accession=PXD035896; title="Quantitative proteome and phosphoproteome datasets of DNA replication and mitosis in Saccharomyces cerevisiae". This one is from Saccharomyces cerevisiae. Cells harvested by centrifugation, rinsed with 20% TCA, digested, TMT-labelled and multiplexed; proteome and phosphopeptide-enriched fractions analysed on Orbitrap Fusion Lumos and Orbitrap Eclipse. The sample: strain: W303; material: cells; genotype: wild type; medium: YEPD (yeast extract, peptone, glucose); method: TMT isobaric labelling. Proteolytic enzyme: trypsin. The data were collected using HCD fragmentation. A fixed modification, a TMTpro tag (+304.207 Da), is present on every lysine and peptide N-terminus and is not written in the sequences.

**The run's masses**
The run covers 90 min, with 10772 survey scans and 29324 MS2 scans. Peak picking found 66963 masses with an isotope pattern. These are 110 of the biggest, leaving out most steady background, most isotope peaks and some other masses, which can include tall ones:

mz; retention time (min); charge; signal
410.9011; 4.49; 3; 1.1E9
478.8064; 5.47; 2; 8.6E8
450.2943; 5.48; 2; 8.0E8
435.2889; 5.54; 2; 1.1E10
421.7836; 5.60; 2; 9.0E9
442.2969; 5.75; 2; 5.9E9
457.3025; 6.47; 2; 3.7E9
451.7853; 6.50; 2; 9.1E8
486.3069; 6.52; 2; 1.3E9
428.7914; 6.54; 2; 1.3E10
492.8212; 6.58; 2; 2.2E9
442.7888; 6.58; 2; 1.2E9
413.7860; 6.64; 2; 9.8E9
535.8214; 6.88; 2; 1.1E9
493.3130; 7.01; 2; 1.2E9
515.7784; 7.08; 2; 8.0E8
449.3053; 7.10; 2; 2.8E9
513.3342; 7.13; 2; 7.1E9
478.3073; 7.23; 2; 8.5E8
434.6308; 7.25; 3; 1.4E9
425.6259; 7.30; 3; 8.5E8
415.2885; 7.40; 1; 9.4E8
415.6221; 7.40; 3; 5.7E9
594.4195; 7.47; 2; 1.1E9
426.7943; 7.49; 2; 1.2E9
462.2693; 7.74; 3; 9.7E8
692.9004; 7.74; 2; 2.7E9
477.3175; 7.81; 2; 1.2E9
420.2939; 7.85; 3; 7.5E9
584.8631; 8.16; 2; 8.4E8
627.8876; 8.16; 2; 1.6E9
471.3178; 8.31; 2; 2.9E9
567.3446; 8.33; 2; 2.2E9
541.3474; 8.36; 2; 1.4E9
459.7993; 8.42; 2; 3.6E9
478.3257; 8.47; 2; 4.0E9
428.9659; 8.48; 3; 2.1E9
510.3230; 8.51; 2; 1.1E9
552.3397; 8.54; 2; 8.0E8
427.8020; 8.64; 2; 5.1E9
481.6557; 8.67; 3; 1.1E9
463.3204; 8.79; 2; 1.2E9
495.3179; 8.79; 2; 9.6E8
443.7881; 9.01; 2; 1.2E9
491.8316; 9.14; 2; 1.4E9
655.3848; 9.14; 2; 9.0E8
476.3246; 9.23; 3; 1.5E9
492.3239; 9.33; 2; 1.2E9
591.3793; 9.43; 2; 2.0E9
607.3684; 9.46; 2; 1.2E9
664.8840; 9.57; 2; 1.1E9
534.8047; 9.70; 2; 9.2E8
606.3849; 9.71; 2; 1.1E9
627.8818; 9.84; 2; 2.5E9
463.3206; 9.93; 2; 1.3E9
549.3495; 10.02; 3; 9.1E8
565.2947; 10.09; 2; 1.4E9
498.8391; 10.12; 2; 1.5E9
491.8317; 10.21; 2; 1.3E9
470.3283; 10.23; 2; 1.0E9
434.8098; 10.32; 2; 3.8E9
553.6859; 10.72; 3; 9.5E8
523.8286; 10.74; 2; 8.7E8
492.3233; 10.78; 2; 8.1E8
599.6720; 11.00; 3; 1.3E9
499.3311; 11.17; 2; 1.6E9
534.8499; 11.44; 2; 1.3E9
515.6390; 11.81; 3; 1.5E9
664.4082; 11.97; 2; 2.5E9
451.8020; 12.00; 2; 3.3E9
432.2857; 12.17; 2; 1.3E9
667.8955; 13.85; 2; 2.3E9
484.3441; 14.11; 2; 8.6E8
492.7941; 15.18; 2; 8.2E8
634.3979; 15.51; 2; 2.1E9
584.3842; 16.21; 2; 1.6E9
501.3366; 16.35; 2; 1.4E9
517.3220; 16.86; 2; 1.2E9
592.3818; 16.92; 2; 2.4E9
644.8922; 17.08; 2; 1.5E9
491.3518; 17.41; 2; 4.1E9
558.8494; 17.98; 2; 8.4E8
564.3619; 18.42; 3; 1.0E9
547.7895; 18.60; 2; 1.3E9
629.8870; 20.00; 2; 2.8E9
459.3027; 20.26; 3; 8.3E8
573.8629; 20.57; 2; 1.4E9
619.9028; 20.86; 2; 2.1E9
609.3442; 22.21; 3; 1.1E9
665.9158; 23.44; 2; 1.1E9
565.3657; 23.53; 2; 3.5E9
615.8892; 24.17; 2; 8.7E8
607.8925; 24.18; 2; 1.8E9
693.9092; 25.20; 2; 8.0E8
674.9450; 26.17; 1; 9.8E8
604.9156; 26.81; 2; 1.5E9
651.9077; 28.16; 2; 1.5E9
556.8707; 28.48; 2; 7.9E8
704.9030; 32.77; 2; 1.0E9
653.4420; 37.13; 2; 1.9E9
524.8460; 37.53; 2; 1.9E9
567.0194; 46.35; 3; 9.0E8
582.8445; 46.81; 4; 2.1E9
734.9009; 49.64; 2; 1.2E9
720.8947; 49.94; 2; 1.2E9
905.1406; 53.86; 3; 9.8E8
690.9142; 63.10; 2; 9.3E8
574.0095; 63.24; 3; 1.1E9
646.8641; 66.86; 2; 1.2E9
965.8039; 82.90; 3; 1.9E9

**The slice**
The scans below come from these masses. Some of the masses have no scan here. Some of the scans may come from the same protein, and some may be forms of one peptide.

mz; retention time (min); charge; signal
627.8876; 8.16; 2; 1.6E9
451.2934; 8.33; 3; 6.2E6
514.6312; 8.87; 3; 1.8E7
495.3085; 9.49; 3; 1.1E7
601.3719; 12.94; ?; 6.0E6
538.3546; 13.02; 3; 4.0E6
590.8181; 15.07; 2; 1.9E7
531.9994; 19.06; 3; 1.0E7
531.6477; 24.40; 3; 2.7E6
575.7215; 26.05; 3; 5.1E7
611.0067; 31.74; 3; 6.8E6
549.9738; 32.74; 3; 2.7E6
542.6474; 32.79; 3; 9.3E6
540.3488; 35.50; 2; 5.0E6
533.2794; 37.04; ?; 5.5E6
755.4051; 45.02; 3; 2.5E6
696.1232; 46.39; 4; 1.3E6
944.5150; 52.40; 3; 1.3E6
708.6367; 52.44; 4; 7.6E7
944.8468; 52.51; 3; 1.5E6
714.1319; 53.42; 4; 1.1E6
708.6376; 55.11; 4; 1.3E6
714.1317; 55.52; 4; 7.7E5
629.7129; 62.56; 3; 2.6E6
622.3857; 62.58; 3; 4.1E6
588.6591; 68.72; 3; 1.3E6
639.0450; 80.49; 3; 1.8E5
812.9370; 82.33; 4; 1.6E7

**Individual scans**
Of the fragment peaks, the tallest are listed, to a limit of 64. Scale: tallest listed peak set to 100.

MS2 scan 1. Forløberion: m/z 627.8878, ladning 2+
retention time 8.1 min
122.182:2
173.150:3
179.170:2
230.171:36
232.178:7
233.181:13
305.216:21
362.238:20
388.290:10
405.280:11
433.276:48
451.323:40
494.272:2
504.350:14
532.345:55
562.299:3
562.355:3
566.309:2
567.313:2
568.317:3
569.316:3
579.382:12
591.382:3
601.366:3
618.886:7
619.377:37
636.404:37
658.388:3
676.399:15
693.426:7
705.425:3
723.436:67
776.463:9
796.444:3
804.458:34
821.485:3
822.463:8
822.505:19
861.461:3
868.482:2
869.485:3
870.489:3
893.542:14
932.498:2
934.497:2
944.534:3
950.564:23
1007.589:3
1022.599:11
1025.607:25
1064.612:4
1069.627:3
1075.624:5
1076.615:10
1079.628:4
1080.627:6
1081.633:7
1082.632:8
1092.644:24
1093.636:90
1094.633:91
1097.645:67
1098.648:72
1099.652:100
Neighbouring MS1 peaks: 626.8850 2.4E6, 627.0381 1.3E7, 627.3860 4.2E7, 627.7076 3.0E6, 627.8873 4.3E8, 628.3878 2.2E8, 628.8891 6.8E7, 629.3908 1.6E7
Assignment: GAVSGQK (strong)
Protein: Large ribosomal subunit protein uL2B (RPL2B, P0CX46)
Fragment assignments:
- whole tag, 305.22
- b1, 362.24
- a2, 405.28
- b2, 433.28
- y1, 451.32
- a3, 504.35
- b3, 532.35
- y2-NH3, 562.36
- y2, 579.38
- a4, 591.38
- b4-H2O, 601.37
- parent-H2O++, 618.89
- b4, 619.38
- y3, 636.40
- b5-H2O, 658.39
- b5, 676.40
- y4-H2O, 705.43
- y4, 723.44
- a6, 776.46
- b6, 804.46
- y5, 822.51
- y6, 893.54

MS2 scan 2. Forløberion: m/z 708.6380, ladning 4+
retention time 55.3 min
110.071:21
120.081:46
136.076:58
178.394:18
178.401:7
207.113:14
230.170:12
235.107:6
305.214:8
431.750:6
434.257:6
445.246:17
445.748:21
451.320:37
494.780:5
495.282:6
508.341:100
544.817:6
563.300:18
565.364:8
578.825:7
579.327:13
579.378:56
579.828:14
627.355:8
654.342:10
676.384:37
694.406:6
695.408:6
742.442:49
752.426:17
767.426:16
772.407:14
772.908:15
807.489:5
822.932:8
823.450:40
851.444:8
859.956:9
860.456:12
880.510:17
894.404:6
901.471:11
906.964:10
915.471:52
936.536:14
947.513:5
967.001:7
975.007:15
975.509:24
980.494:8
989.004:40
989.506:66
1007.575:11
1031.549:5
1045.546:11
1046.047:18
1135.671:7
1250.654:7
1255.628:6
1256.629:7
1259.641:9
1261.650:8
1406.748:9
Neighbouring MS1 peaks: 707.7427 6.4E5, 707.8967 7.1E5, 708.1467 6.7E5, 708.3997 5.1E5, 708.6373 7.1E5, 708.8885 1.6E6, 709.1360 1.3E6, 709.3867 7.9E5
Assignment: EEIFIANEGVHTGQFIYAGK (very strong)
Protein: Large ribosomal subunit protein uL2B (RPL2B, P0CX46)
Fragment assignments:
- H immonium, 110.07
- F immonium, 120.08
- Y immonium, 136.08
- internal YA-CO, 207.11
- internal YA, 235.11
- whole tag, 305.21
- b1, 434.26
- y1, 451.32
- y2, 508.34
- b2, 563.30
- y3, 579.38
- b3, 676.38
- y4, 742.44
- b11++, 772.41
- b11++ 13C, 772.91
- b12++, 822.93
- b4, 823.45
- b13++, 851.44
- b14-NH3++, 906.96
- b14++, 915.47
- b5, 936.54
- b15-NH3++, 980.49
- b15++, 989.00
- b15++ 13C, 989.51
- b6, 1007.58
- b16++, 1045.55
- b16++ 13C, 1046.05
- b8, 1250.65
- b10, 1406.75

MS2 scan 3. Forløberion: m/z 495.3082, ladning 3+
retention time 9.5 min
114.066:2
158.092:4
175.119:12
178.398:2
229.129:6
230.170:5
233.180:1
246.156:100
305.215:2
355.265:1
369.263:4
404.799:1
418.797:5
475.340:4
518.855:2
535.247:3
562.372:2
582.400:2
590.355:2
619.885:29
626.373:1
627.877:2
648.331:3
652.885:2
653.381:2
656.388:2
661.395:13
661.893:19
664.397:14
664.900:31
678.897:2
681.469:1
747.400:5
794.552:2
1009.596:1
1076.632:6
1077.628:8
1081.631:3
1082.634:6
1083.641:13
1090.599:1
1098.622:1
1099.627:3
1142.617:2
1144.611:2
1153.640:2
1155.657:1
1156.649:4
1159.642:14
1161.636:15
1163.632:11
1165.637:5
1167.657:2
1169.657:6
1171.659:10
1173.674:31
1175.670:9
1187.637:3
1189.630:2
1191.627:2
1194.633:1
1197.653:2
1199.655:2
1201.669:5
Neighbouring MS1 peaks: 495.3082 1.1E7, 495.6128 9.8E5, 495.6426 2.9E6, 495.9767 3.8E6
Assignment: KVISSDAR (very strong)
Protein: Large ribosomal subunit protein uL2B (RPL2B, P0CX46)
Fragment assignments:
- y1-NH3, 158.09
- y1, 175.12
- y2-NH3, 229.13
- y2, 246.16
- whole tag, 305.22
- b1++, 369.26
- b2++, 418.80
- b3++, 475.34
- b4++, 518.86
- y5, 535.25
- b5++, 562.37
- b6++, 619.89
- y6, 648.33
- y7, 747.40

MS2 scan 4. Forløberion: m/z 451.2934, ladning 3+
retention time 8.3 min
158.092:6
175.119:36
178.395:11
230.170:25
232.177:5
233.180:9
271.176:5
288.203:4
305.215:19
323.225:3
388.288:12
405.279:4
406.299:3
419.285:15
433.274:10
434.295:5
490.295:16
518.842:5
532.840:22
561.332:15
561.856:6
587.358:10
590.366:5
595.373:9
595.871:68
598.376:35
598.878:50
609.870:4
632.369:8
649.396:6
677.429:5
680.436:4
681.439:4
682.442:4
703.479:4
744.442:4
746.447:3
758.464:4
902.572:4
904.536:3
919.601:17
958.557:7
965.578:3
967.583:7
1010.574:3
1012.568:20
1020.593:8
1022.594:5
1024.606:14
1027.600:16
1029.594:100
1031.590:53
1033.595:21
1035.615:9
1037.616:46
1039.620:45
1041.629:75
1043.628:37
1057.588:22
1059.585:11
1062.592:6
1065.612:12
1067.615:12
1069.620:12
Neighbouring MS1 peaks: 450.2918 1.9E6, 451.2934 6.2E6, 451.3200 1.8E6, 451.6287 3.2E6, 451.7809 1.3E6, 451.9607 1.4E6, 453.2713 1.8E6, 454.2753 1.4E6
Assignment: QGAAKLR (strong)
Protein: Large ribosomal subunit protein uL2B (RPL2B, P0CX46)
Fragment assignments:
- y1-NH3, 158.09
- y1, 175.12
- y2-NH3, 271.18
- y2, 288.20
- whole tag, 305.22
- a1, 405.28
- b1, 433.27
- b2, 490.30
- b5++, 532.84
- b3, 561.33
- b4, 632.37
- y3-NH3, 703.48
- y6-NH3, 902.57
- y6, 919.60

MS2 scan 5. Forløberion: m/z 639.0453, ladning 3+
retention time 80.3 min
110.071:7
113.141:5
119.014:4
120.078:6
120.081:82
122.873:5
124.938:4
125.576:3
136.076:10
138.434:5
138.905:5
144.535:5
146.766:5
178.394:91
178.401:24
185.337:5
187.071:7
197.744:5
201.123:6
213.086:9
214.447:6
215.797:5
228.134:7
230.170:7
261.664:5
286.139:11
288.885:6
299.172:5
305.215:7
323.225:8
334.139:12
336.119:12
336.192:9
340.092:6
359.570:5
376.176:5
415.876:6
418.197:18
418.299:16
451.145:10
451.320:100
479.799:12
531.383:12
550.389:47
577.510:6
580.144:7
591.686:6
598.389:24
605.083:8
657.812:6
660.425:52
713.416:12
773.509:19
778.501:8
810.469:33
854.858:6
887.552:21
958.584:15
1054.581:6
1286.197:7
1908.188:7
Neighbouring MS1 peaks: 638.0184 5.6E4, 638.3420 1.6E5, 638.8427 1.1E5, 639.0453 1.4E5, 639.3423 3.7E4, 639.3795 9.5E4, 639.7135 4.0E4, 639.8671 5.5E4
Assignment: LLEINAFPDFK (very strong)
Protein: Probable tubulin--tyrosine ligase PBY1 (PBY1, P38254)
Fragment assignments:
- F immonium, 120.08
- internal PD, 213.09
- internal IN, 228.13
- internal INA, 299.17
- whole tag, 305.22
- b1, 418.30
- y1, 451.32
- b2, 531.38
- y2, 598.39
- b3, 660.43
- y3, 713.42
- b4, 773.51
- y4, 810.47
- b5, 887.55
- b6, 958.58

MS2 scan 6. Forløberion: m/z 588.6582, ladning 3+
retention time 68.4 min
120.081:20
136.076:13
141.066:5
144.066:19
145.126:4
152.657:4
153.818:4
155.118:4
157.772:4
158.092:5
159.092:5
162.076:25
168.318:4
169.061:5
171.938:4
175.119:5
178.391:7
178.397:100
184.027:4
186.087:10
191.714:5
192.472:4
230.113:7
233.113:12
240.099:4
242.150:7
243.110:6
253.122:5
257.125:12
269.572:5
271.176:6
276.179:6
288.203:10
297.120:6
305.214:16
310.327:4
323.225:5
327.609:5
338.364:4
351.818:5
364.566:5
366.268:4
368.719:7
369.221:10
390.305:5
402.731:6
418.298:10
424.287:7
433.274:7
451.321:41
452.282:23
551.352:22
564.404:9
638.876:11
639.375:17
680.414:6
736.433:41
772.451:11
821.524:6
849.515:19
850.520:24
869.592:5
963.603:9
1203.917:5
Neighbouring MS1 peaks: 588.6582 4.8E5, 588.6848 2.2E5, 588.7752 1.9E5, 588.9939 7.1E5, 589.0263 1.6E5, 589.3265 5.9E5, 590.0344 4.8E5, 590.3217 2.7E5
Assignment: no peptide assigned

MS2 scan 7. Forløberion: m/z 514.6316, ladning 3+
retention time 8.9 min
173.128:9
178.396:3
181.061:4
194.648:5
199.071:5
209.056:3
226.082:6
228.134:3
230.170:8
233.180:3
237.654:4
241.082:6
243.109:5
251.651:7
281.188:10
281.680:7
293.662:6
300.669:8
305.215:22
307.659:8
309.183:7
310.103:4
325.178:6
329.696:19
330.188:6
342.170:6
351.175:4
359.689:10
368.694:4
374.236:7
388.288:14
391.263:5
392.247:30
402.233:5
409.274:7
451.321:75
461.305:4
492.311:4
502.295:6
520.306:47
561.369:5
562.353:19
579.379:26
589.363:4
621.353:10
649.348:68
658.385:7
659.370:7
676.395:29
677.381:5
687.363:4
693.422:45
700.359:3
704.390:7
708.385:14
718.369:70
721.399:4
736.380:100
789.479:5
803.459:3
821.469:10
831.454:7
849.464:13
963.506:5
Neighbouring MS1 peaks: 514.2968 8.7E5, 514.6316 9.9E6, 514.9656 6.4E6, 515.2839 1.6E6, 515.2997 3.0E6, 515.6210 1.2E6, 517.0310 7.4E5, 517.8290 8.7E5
Assignment: SQESINQK (very strong)
Protein: Large ribosomal subunit protein eL30 (RPL30, P14120)
Fragment assignments:
- internal IN, 228.13
- internal NQ, 243.11
- y2-NH3++, 281.68
- whole tag, 305.22
- b1, 392.25
- y1, 451.32
- a2, 492.31
- b2-H2O, 502.30
- b2, 520.31
- y2-H2O, 561.37
- y2-NH3, 562.35
- y2, 579.38
- a3, 621.35
- b3, 649.35
- y3-NH3, 676.40
- y3, 693.42
- a4, 708.39
- b4-H2O, 718.37
- b4, 736.38
- y4-NH3, 789.48
- a5, 821.47
- b5-H2O, 831.45
- b5, 849.46
- b6, 963.51

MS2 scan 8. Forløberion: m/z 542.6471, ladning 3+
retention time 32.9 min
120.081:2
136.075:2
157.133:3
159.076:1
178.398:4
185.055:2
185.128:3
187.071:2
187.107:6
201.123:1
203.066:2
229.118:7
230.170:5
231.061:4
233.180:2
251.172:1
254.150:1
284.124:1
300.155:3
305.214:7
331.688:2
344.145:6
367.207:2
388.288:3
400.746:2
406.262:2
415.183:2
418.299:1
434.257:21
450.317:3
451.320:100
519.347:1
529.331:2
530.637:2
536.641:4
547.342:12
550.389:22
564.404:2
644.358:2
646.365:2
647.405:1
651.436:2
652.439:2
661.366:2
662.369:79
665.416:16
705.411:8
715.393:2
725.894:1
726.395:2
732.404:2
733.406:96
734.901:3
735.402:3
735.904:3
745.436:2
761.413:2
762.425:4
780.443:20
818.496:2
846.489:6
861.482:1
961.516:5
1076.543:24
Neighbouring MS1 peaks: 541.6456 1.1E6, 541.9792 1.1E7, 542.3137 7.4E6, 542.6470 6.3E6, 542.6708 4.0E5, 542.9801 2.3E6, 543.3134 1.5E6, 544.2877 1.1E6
Assignment: EIDALDDVK (very strong)
Protein: Uncharacterized protein YPL077C (YPL077C, Q02831)
Fragment assignments:
- internal AL-CO, 157.13
- internal DA-CO, 159.08
- internal AL, 185.13
- internal DA, 187.07
- internal ID-CO, 201.12
- internal DD-CO, 203.07
- internal ID, 229.12
- internal DD, 231.06
- internal IDA, 300.16
- whole tag, 305.21
- internal LDD, 344.15
- a1, 406.26
- internal DALD, 415.18
- b1, 434.26
- y1, 451.32
- a2, 519.35
- b2-H2O, 529.33
- parent-H2O+++, 536.64
- b2, 547.34
- y2, 550.39
- b3-H2O, 644.36
- y3-H2O, 647.41
- b3, 662.37
- y3, 665.42
- a4, 705.41
- b4-H2O, 715.39
- b4, 733.41
- y4-H2O, 762.43
- y4, 780.44
- a5, 818.50
- b5, 846.49
- b6, 961.52
- b7, 1076.54

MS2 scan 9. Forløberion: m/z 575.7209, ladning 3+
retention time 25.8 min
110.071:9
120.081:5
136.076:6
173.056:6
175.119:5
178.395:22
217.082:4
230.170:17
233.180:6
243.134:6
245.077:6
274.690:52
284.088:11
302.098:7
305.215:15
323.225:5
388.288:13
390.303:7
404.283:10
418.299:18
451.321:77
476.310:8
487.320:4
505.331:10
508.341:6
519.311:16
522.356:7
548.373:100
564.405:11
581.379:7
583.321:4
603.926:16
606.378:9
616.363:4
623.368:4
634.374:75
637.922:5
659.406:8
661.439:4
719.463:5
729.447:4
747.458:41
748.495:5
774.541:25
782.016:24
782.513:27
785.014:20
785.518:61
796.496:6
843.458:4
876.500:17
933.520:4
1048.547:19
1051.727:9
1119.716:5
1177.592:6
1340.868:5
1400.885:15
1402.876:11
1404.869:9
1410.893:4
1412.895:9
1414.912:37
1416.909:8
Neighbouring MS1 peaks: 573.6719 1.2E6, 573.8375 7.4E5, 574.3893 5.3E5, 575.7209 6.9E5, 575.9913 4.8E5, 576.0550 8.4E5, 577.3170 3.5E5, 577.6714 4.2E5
Assignment: VDKPLLK (strong)
Protein: Large ribosomal subunit protein uL2B (RPL2B, P0CX46)
Fragment assignments:
- whole tag, 305.22
- b1, 404.28
- y1, 451.32
- b3++, 476.31
- b2, 519.31
- y2, 564.41
- b5++, 581.38
- y5++, 603.93
- b6++, 637.92
- y6++, 661.44
- y4, 774.54

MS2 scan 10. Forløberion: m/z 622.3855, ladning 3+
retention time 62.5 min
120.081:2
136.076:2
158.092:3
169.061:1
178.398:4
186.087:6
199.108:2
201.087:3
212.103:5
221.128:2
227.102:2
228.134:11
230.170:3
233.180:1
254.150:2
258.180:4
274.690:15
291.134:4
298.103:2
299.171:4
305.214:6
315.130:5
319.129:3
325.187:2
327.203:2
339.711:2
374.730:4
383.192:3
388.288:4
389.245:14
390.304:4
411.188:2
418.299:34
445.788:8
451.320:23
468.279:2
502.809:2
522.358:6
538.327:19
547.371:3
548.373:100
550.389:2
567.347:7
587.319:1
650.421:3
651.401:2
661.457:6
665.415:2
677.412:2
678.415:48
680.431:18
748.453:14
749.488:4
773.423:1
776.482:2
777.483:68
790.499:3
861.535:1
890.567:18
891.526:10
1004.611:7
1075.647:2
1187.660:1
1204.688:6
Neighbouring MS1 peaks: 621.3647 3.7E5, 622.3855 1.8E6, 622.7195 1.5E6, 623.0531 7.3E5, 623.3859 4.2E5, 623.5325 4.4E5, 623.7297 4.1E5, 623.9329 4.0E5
Assignment: LPYVLNAEIPK (very strong)
Protein: Probable tubulin--tyrosine ligase PBY1 (PBY1, P38254)
Fragment assignments:
- Y immonium, 136.08
- internal NA-CO, 158.09
- internal NA, 186.09
- internal AE, 201.09
- internal LN, 228.13
- y2++, 274.69
- internal LNA, 299.17
- whole tag, 305.21
- internal NAE, 315.13
- internal VLN, 327.20
- a1, 390.30
- b1, 418.30
- y1, 451.32
- y2, 548.37
- internal PYVLN, 587.32
- a3, 650.42
- y3, 661.46
- b3, 678.42
- a4, 749.49
- b4, 777.48
- y4, 790.50
- y5, 861.54
- b5, 890.57
- b6, 1004.61
- b7, 1075.65
- b8-NH3, 1187.66
- b8, 1204.69

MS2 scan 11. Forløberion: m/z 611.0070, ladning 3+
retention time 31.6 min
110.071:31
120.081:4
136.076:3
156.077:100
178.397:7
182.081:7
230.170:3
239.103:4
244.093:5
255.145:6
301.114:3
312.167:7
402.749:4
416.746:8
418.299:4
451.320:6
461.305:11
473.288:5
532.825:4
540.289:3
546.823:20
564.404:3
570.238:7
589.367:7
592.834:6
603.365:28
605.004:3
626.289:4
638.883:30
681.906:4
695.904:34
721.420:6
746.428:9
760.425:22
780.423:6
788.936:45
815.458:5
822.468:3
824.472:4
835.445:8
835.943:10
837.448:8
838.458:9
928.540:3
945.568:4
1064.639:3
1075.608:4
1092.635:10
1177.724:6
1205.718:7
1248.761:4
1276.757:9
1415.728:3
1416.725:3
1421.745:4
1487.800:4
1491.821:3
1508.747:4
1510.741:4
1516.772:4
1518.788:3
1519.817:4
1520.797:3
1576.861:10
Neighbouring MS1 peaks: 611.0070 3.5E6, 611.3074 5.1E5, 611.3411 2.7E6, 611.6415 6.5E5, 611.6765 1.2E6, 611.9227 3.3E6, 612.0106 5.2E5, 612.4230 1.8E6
Assignment: LREEIFIANEGVH (very strong)
Protein: Large ribosomal subunit protein uL2B (RPL2B, P0CX46)
Fragment assignments:
- H immonium, 110.07
- F immonium, 120.08
- y1, 156.08
- internal NE, 244.09
- y2, 255.15
- internal NEG, 301.11
- y3, 312.17
- b4++, 416.75
- b1, 418.30
- b5++, 473.29
- b6++, 546.82
- b7++, 603.37
- parent-H2O+++, 605.00
- y6, 626.29
- b8++, 638.88
- b9++, 695.90
- b10++, 760.43
- b11-NH3++, 780.42
- b11++, 788.94
- b4-NH3, 815.46
- b5-NH3, 928.54
- b5, 945.57
- a6, 1064.64
- b6-NH3, 1075.61
- b6, 1092.64
- a7, 1177.72
- b7, 1205.72
- a8, 1248.76
- b8, 1276.76
- b11, 1576.86

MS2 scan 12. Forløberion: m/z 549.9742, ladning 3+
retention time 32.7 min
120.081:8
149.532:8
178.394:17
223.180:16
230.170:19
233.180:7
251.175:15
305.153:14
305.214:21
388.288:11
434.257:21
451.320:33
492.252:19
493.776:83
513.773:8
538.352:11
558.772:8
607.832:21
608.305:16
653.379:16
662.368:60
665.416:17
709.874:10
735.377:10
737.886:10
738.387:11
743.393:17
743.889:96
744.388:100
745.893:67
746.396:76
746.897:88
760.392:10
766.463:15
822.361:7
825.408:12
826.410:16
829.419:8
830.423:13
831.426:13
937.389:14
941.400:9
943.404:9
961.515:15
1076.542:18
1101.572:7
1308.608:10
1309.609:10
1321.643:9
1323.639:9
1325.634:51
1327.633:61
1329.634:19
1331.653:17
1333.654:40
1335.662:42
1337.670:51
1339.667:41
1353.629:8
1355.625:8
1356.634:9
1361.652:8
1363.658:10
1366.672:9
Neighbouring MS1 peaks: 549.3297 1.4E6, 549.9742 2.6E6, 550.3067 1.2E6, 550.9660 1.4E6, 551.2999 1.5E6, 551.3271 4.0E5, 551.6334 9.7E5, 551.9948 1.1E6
Compared with scan 8, this peptide measures about 21.98 Da heavier. The peaks in common include that scan's b1, b3, y1 and y3.
Assignment: EIDALDDVK with a sodium ion in place of a proton (+21.982 Da) (unlocalised) (strong)
Protein: Uncharacterized protein YPL077C (YPL077C, Q02831)
Fragment assignments:
- whole tag, 305.21
- b1, 434.26
- y1, 451.32
- y6++, 493.78
- y8++, 607.83
- b3, 662.37
- y3, 665.42
- y7, 1101.57

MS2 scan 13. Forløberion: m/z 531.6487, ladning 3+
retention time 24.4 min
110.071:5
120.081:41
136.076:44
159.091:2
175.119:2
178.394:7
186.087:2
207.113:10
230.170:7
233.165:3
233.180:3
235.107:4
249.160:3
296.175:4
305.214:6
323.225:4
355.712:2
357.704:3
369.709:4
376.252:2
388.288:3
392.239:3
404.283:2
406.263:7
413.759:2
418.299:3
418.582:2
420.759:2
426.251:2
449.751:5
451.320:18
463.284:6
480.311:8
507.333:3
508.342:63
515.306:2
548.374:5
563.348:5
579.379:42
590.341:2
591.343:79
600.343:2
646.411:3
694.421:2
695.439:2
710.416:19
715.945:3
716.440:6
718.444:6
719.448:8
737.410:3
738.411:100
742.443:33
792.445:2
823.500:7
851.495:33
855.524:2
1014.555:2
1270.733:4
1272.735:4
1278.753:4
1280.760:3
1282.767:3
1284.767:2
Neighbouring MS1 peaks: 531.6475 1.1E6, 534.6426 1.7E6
Compared with scan 2, this peptide measures about 1238.60 Da lighter. The peaks in common include that scan's y1, y2, y3 and y4.
Assignment: TGQFIYAGK (very strong)
Protein: Large ribosomal subunit protein uL2B (RPL2B, P0CX46)
Fragment assignments:
- F immonium, 120.08
- Y immonium, 136.08
- internal GQ, 186.09
- internal YA-CO, 207.11
- internal YA, 235.11
- whole tag, 305.21
- b1, 406.26
- y1, 451.32
- b2, 463.28
- y2, 508.34
- a3, 563.35
- y3, 579.38
- b3, 591.34
- a4, 710.42
- b4, 738.41
- y4, 742.44
- a5, 823.50
- b5, 851.50
- y5, 855.52
- b6, 1014.56

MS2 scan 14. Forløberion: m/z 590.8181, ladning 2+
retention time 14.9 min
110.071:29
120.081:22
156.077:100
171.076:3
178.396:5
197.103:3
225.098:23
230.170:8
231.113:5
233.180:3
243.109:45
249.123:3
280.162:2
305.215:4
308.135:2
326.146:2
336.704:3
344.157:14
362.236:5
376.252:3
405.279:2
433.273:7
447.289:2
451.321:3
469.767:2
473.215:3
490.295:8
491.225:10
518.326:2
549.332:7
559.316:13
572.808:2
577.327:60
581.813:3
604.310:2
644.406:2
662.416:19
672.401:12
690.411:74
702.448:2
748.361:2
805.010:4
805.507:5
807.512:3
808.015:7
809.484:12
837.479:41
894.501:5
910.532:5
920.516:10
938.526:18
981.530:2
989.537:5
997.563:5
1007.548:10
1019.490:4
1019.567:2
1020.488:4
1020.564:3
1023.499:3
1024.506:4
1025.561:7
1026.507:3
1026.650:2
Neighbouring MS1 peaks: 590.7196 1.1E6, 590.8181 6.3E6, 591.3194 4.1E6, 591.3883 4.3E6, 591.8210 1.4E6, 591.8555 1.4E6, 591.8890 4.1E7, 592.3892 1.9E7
Assignment: GAGSIFTSH (very strong)
Protein: Large ribosomal subunit protein uL2B (RPL2B, P0CX46)
Fragment assignments:
- H immonium, 110.07
- F immonium, 120.08
- y1, 156.08
- y2-H2O, 225.10
- internal FT-H2O, 231.11
- y2, 243.11
- internal FT, 249.12
- whole tag, 305.22
- y3-H2O, 326.15
- y3, 344.16
- b1, 362.24
- a2, 405.28
- b2, 433.27
- y4-H2O, 473.22
- b3, 490.30
- y4, 491.23
- a4, 549.33
- b4-H2O, 559.32
- b4, 577.33
- parent-H2O++, 581.81
- y5, 604.31
- a5, 662.42
- b5-H2O, 672.40
- b5, 690.41
- y7, 748.36
- a6, 809.48
- b6, 837.48
- a7, 910.53
- b7-H2O, 920.52
- b7, 938.53
- a8, 997.56
- b8-H2O, 1007.55
- b8, 1025.56

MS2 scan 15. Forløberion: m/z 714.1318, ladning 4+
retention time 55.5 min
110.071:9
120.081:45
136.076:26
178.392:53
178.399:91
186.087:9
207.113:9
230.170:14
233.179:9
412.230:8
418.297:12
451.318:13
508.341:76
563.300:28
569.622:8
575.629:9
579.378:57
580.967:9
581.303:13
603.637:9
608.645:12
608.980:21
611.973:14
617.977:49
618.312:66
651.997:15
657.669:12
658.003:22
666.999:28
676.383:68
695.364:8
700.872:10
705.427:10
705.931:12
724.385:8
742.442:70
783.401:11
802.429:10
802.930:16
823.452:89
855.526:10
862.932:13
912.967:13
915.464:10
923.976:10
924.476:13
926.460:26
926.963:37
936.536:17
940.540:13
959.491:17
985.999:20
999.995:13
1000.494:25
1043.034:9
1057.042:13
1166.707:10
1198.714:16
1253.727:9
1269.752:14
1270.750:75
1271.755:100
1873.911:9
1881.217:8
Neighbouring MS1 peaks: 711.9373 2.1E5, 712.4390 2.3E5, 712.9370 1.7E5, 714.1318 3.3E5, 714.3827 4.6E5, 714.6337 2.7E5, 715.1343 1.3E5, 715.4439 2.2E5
Assignment: no confident match

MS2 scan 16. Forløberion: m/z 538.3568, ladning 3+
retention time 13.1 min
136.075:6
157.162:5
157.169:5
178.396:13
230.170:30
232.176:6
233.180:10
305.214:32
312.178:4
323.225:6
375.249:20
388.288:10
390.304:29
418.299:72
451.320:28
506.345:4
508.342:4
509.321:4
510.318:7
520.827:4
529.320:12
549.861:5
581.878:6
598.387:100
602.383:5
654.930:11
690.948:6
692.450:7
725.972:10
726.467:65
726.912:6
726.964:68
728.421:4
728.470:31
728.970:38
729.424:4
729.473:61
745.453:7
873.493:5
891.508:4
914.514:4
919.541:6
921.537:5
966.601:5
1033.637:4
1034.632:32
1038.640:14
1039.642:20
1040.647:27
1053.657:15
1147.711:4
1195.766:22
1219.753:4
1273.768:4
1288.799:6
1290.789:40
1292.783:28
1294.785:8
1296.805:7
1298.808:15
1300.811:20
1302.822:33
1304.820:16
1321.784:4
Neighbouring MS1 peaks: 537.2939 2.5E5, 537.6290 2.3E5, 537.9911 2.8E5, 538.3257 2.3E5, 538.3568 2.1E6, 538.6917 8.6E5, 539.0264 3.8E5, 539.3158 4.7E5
Assignment: LPSGAKK (strong)
Protein: Large ribosomal subunit protein uL2B (RPL2B, P0CX46)
Fragment assignments:
- whole tag, 305.21
- a1, 390.30
- b1, 418.30
- y1, 451.32
- y4++, 506.35
- y5++, 549.86
- b6++, 581.88
- y6++, 598.39
- b3, 602.38
- internal PSGAK, 745.45
- y6, 1195.77

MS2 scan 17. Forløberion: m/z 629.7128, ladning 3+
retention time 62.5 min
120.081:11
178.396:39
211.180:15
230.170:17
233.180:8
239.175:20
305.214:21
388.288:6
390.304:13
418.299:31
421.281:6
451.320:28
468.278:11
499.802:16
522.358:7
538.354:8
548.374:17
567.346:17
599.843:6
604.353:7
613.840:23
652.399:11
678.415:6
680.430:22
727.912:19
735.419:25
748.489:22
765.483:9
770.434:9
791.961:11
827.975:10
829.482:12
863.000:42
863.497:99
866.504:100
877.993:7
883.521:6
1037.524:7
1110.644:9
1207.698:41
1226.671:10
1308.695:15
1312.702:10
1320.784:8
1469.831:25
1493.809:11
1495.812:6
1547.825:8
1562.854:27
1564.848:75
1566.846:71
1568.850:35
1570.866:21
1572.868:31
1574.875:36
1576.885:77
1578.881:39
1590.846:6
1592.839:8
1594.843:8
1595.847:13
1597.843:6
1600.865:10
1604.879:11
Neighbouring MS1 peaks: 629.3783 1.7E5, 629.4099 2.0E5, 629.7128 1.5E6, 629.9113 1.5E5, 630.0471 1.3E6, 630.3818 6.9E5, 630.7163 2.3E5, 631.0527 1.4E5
Relative to scan 10, this peptide measures about 21.98 Da heavier. The peaks in common include scan 10's b1, b3, y1 and y2. Shifted by that mass: that scan's b8 to 1226.67, y5 to 883.52.
Assignment: LPYVLNAEIPK with a sodium ion in place of a proton (+21.982 Da) (unlocalised) (moderate)
Protein: Probable tubulin--tyrosine ligase PBY1 (PBY1, P38254), if the peptide is right
Fragment assignments:
- whole tag, 305.21
- a1, 390.30
- b1, 418.30
- y1, 451.32
- y2, 548.37
- b3, 678.42
- y10++, 735.42
- y5, 883.52
- y7, 1110.64
- b8, 1226.67
- y10, 1469.83

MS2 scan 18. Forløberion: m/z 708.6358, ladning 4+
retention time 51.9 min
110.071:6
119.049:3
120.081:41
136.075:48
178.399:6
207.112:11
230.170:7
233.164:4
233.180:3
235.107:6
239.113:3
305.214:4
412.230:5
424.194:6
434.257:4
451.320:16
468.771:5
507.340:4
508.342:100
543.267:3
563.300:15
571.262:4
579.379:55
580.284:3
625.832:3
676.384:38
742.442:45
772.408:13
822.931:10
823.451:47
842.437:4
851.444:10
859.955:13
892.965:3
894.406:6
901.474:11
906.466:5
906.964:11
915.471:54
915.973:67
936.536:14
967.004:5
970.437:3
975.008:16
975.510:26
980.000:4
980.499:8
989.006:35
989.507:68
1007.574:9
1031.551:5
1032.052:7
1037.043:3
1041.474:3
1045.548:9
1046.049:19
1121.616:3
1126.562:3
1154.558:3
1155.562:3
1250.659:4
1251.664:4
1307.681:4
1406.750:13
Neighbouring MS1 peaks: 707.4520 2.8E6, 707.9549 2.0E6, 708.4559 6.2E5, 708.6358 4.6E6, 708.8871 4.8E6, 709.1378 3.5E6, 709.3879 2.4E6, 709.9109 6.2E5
Same precursor as scan 2, but 3 min earlier. The peaks in common include that scan's b13++, b14++, b15++, b16++, y1, y2, y3 and y4.
Assignment: EEIFIANEGVHTGQFIYAGK (very strong)
Protein: Large ribosomal subunit protein uL2B (RPL2B, P0CX46)
Fragment assignments:
- H immonium, 110.07
- F immonium, 120.08
- Y immonium, 136.08
- internal YA-CO, 207.11
- internal YA, 235.11
- internal HT, 239.11
- whole tag, 305.21
- internal HTGQ, 424.19
- b1, 434.26
- y1, 451.32
- y2, 508.34
- b2, 563.30
- y3, 579.38
- b3, 676.38
- y4, 742.44
- b11++, 772.41
- b12++, 822.93
- b4, 823.45
- b13-H2O++, 842.44
- b13++, 851.44
- b14-H2O++, 906.47
- b14-NH3++, 906.96
- b14++, 915.47
- b14++ 13C, 915.97
- b5, 936.54
- b15-H2O++, 980.00
- b15-NH3++, 980.50
- b15++, 989.01
- b15++ 13C, 989.51
- b6, 1007.57
- b16-NH3++, 1037.04
- b16++, 1045.55
- b16++ 13C, 1046.05
- b7, 1121.62
- b8, 1250.66
- b8 13C, 1251.66
- b9, 1307.68
- b10, 1406.75

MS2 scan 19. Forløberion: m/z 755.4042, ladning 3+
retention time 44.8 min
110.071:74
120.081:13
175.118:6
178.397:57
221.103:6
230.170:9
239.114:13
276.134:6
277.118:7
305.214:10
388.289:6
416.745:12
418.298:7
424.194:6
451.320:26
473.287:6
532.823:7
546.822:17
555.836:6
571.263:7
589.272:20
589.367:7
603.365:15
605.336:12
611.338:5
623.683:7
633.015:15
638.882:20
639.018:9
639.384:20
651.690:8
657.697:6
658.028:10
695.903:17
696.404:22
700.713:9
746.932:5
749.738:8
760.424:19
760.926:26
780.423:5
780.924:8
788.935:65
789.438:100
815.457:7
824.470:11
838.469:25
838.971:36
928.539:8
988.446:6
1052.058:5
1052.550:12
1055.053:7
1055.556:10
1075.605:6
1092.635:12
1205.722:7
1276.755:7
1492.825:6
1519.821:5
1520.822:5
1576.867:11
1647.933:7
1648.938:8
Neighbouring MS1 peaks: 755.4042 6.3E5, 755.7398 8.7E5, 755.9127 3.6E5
Compared with scan 11, this peptide measures about 433.19 Da heavier. Shared peaks include scan 11's b7, b7++, b8, b8++, b9++, b10++, b11 and b11++. Moved by the same mass: scan 11's y1 to 589.27 (y5 here).
Assignment: LREEIFIANEGVHTGQF (very strong)
Protein: Large ribosomal subunit protein uL2B (RPL2B, P0CX46)
Fragment assignments:
- H immonium, 110.07
- F immonium, 120.08
- internal HT-H2O, 221.10
- internal HT, 239.11
- y2-H2O, 276.13
- y2-NH3, 277.12
- whole tag, 305.21
- b4++, 416.75
- b1, 418.30
- internal HTGQ, 424.19
- b5++, 473.29
- b6++, 546.82
- y5-H2O, 571.26
- y5, 589.27
- b7++, 603.37
- b8++, 638.88
- b8++ 13C, 639.38
- b9++, 695.90
- b9++ 13C, 696.40
- b10++, 760.42
- b10++ 13C, 760.93
- b11-NH3++, 780.42
- b11-NH3++ 13C, 780.92
- b11++, 788.94
- b11++ 13C, 789.44
- b4-NH3, 815.46
- b12++, 838.47
- b12++ 13C, 838.97
- b5-NH3, 928.54
- y9, 988.45
- b6-NH3, 1075.61
- b6, 1092.64
- b7, 1205.72
- b8, 1276.76
- b11, 1576.87

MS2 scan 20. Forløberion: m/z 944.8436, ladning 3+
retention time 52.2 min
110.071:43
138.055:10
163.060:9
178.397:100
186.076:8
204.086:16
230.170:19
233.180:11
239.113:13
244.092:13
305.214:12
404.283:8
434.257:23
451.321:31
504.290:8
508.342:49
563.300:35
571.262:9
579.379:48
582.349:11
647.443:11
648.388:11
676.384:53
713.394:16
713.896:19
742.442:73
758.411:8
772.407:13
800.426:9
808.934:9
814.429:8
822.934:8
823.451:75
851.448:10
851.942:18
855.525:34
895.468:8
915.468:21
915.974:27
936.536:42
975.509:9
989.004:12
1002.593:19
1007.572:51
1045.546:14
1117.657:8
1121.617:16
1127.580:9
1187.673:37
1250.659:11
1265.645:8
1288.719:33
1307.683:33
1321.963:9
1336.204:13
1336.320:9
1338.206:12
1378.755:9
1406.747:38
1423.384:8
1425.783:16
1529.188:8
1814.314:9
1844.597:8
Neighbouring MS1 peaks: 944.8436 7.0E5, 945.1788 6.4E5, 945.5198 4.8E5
Assignment: EEIFIANEGVHTGQFIYAGK isolated at M+1 (very strong)
Protein: Large ribosomal subunit protein uL2B (RPL2B, P0CX46)
Fragment assignments:
- H immonium, 110.07
- internal HT, 239.11
- internal NE, 244.09
- whole tag, 305.21
- b1, 434.26
- y1, 451.32
- y2, 508.34
- b2, 563.30
- y3, 579.38
- a3, 648.39
- b3, 676.38
- y10++, 713.39
- y10++ 13C, 713.90
- y4, 742.44
- b11++, 772.41
- b12++, 822.93
- b4, 823.45
- b13++, 851.45
- y5, 855.53
- b14++, 915.47
- b14++ 13C, 915.97
- b5, 936.54
- b15++, 989.00
- y6, 1002.59
- b6, 1007.57
- b16++, 1045.55
- b7, 1121.62
- y8, 1187.67
- b8, 1250.66
- y9, 1288.72
- b9, 1307.68
- a10, 1378.76
- b10, 1406.75
- y10, 1425.78

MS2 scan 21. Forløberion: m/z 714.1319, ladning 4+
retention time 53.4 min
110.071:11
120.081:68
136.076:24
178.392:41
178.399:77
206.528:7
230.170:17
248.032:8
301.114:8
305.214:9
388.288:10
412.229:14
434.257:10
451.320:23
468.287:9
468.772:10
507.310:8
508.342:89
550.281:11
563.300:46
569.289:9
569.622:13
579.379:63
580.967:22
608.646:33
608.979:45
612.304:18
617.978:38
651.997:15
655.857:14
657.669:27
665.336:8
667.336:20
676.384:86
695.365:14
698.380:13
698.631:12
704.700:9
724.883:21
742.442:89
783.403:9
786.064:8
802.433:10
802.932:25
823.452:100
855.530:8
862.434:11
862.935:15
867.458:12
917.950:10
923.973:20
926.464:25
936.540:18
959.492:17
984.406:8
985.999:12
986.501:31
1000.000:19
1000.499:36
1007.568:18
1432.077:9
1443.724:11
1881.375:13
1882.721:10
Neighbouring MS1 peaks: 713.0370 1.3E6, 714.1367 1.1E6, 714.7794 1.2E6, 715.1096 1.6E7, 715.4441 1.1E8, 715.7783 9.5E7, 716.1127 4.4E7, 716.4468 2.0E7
Against scan 2, the neutral mass is about 21.98 Da heavier. Recurring here: scan 2's b3, b4, b5, b6, y1, y2, y3 and y4. Moved by the same mass, divided by the ion's charge: that scan's b11++ to 783.40, b13++ to 862.43, b14++ to 926.46, b15++ to 1000.00.
Assignment: EEIFIANEGVHTGQFIYAGK + a sodium ion in place of a proton (+21.982 Da) (site open) (strong)
Protein: Large ribosomal subunit protein uL2B (RPL2B, P0CX46)
Fragment assignments:
- H immonium, 110.07
- F immonium, 120.08
- Y immonium, 136.08
- whole tag, 305.21
- b1, 434.26
- y1, 451.32
- y2, 508.34
- b2, 563.30
- y3, 579.38
- b3, 676.38
- y4, 742.44
- b11++, 783.40
- b4, 823.45
- y5, 855.53
- b13++, 862.43
- b13++ 13C, 862.94
- b14-NH3++, 917.95
- y14++, 923.97
- b14++, 926.46
- b5, 936.54
- y15++, 959.49
- b15++, 1000.00
- b15++ 13C, 1000.50
- b6, 1007.57

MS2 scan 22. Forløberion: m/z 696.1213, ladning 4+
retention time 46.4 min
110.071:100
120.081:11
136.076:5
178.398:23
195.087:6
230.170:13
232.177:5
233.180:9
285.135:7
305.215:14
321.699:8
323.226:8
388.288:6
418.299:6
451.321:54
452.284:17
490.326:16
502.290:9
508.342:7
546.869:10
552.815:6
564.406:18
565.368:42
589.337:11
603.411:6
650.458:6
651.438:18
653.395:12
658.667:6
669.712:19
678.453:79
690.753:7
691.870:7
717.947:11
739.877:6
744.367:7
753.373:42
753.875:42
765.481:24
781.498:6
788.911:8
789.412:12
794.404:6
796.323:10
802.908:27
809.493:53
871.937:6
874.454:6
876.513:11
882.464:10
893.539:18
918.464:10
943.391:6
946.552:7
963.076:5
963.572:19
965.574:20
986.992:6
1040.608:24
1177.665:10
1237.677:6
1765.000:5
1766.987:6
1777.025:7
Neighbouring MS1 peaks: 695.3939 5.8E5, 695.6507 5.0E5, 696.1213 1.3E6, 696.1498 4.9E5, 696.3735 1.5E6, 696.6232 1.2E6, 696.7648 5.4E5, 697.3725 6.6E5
Assignment: FLLMHGTGDDNVHFQNSLK (very strong)
Protein: Dipeptidyl aminopeptidase B (DAP2, P18962)
Fragment assignments:
- H immonium, 110.07
- F immonium, 120.08
- internal HG, 195.09
- internal HF, 285.14
- whole tag, 305.22
- y1, 451.32
- b1, 452.28
- b6++, 502.29
- b7++, 552.82
- y2, 564.41
- b2, 565.37
- y7++, 589.34
- a3, 650.46
- y3, 651.44
- b3, 678.45
- parent-NH3++++, 691.87
- b11-H2O++, 744.37
- b11++, 753.37
- b11++ 13C, 753.88
- y4, 765.48
- a4, 781.50
- b12++, 802.91
- b4, 809.49
- y5-NH3, 876.51
- y5, 893.54
- y14++, 918.46
- b5, 946.55
- y15++, 986.99
- y6, 1040.61
- y7, 1177.67

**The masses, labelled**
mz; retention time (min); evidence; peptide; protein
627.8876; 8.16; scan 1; GAVSGQK; RPL2B
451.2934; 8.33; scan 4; QGAAKLR; RPL2B
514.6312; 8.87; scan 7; SQESINQK; RPL30
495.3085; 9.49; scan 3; KVISSDAR; RPL2B
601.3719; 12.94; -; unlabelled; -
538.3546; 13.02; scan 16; LPSGAKK; RPL2B
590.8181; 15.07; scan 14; GAGSIFTSH; RPL2B
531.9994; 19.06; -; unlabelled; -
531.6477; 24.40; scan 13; TGQFIYAGK; RPL2B
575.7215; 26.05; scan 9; VDKPLLK; RPL2B
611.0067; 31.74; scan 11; LREEIFIANEGVH; RPL2B
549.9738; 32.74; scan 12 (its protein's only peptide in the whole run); EIDALDDVK with a sodium ion in place of a proton (+21.982 Da) (unlocalised); YPL077C (rests on one peptide)
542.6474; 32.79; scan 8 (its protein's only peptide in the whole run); EIDALDDVK; YPL077C (rests on one peptide)
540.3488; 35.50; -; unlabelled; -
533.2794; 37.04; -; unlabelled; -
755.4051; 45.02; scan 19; LREEIFIANEGVHTGQF; RPL2B
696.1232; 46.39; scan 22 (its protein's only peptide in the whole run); FLLMHGTGDDNVHFQNSLK; DAP2 (rests on one peptide)
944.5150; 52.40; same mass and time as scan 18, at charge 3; EEIFIANEGVHTGQFIYAGK; RPL2B
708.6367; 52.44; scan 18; EEIFIANEGVHTGQFIYAGK; RPL2B
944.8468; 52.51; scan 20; EEIFIANEGVHTGQFIYAGK isolated at M+1; RPL2B
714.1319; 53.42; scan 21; EEIFIANEGVHTGQFIYAGK + a sodium ion in place of a proton (+21.982 Da) (site open); RPL2B
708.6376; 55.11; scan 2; EEIFIANEGVHTGQFIYAGK; RPL2B
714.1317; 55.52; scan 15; unlabelled; -
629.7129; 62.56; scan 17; LPYVLNAEIPK with a sodium ion in place of a proton (+21.982 Da); the site is not settled (uncertain); PBY1, if the peptide is right
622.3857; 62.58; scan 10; LPYVLNAEIPK; PBY1
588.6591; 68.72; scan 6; unlabelled; -
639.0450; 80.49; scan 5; LLEINAFPDFK; PBY1
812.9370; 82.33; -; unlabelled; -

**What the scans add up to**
- Scans 1, 2, 3, 4, 9, 11, 13, 14, 16, 18, 19, 20 and 21: 10 peptides of Large ribosomal subunit protein uL2B (RPL2B, P0CX46). These scans cover residues 11-19, 24-30, 71-92, 150-163, 175-181 and 228-234 of its 254 residues.
- Scans 5 and 10: 2 peptides of Probable tubulin--tyrosine ligase PBY1 (PBY1, P38254). These scans cover residues 90-100 and 691-701 of its 753 residues. Scan 17 may belong here too.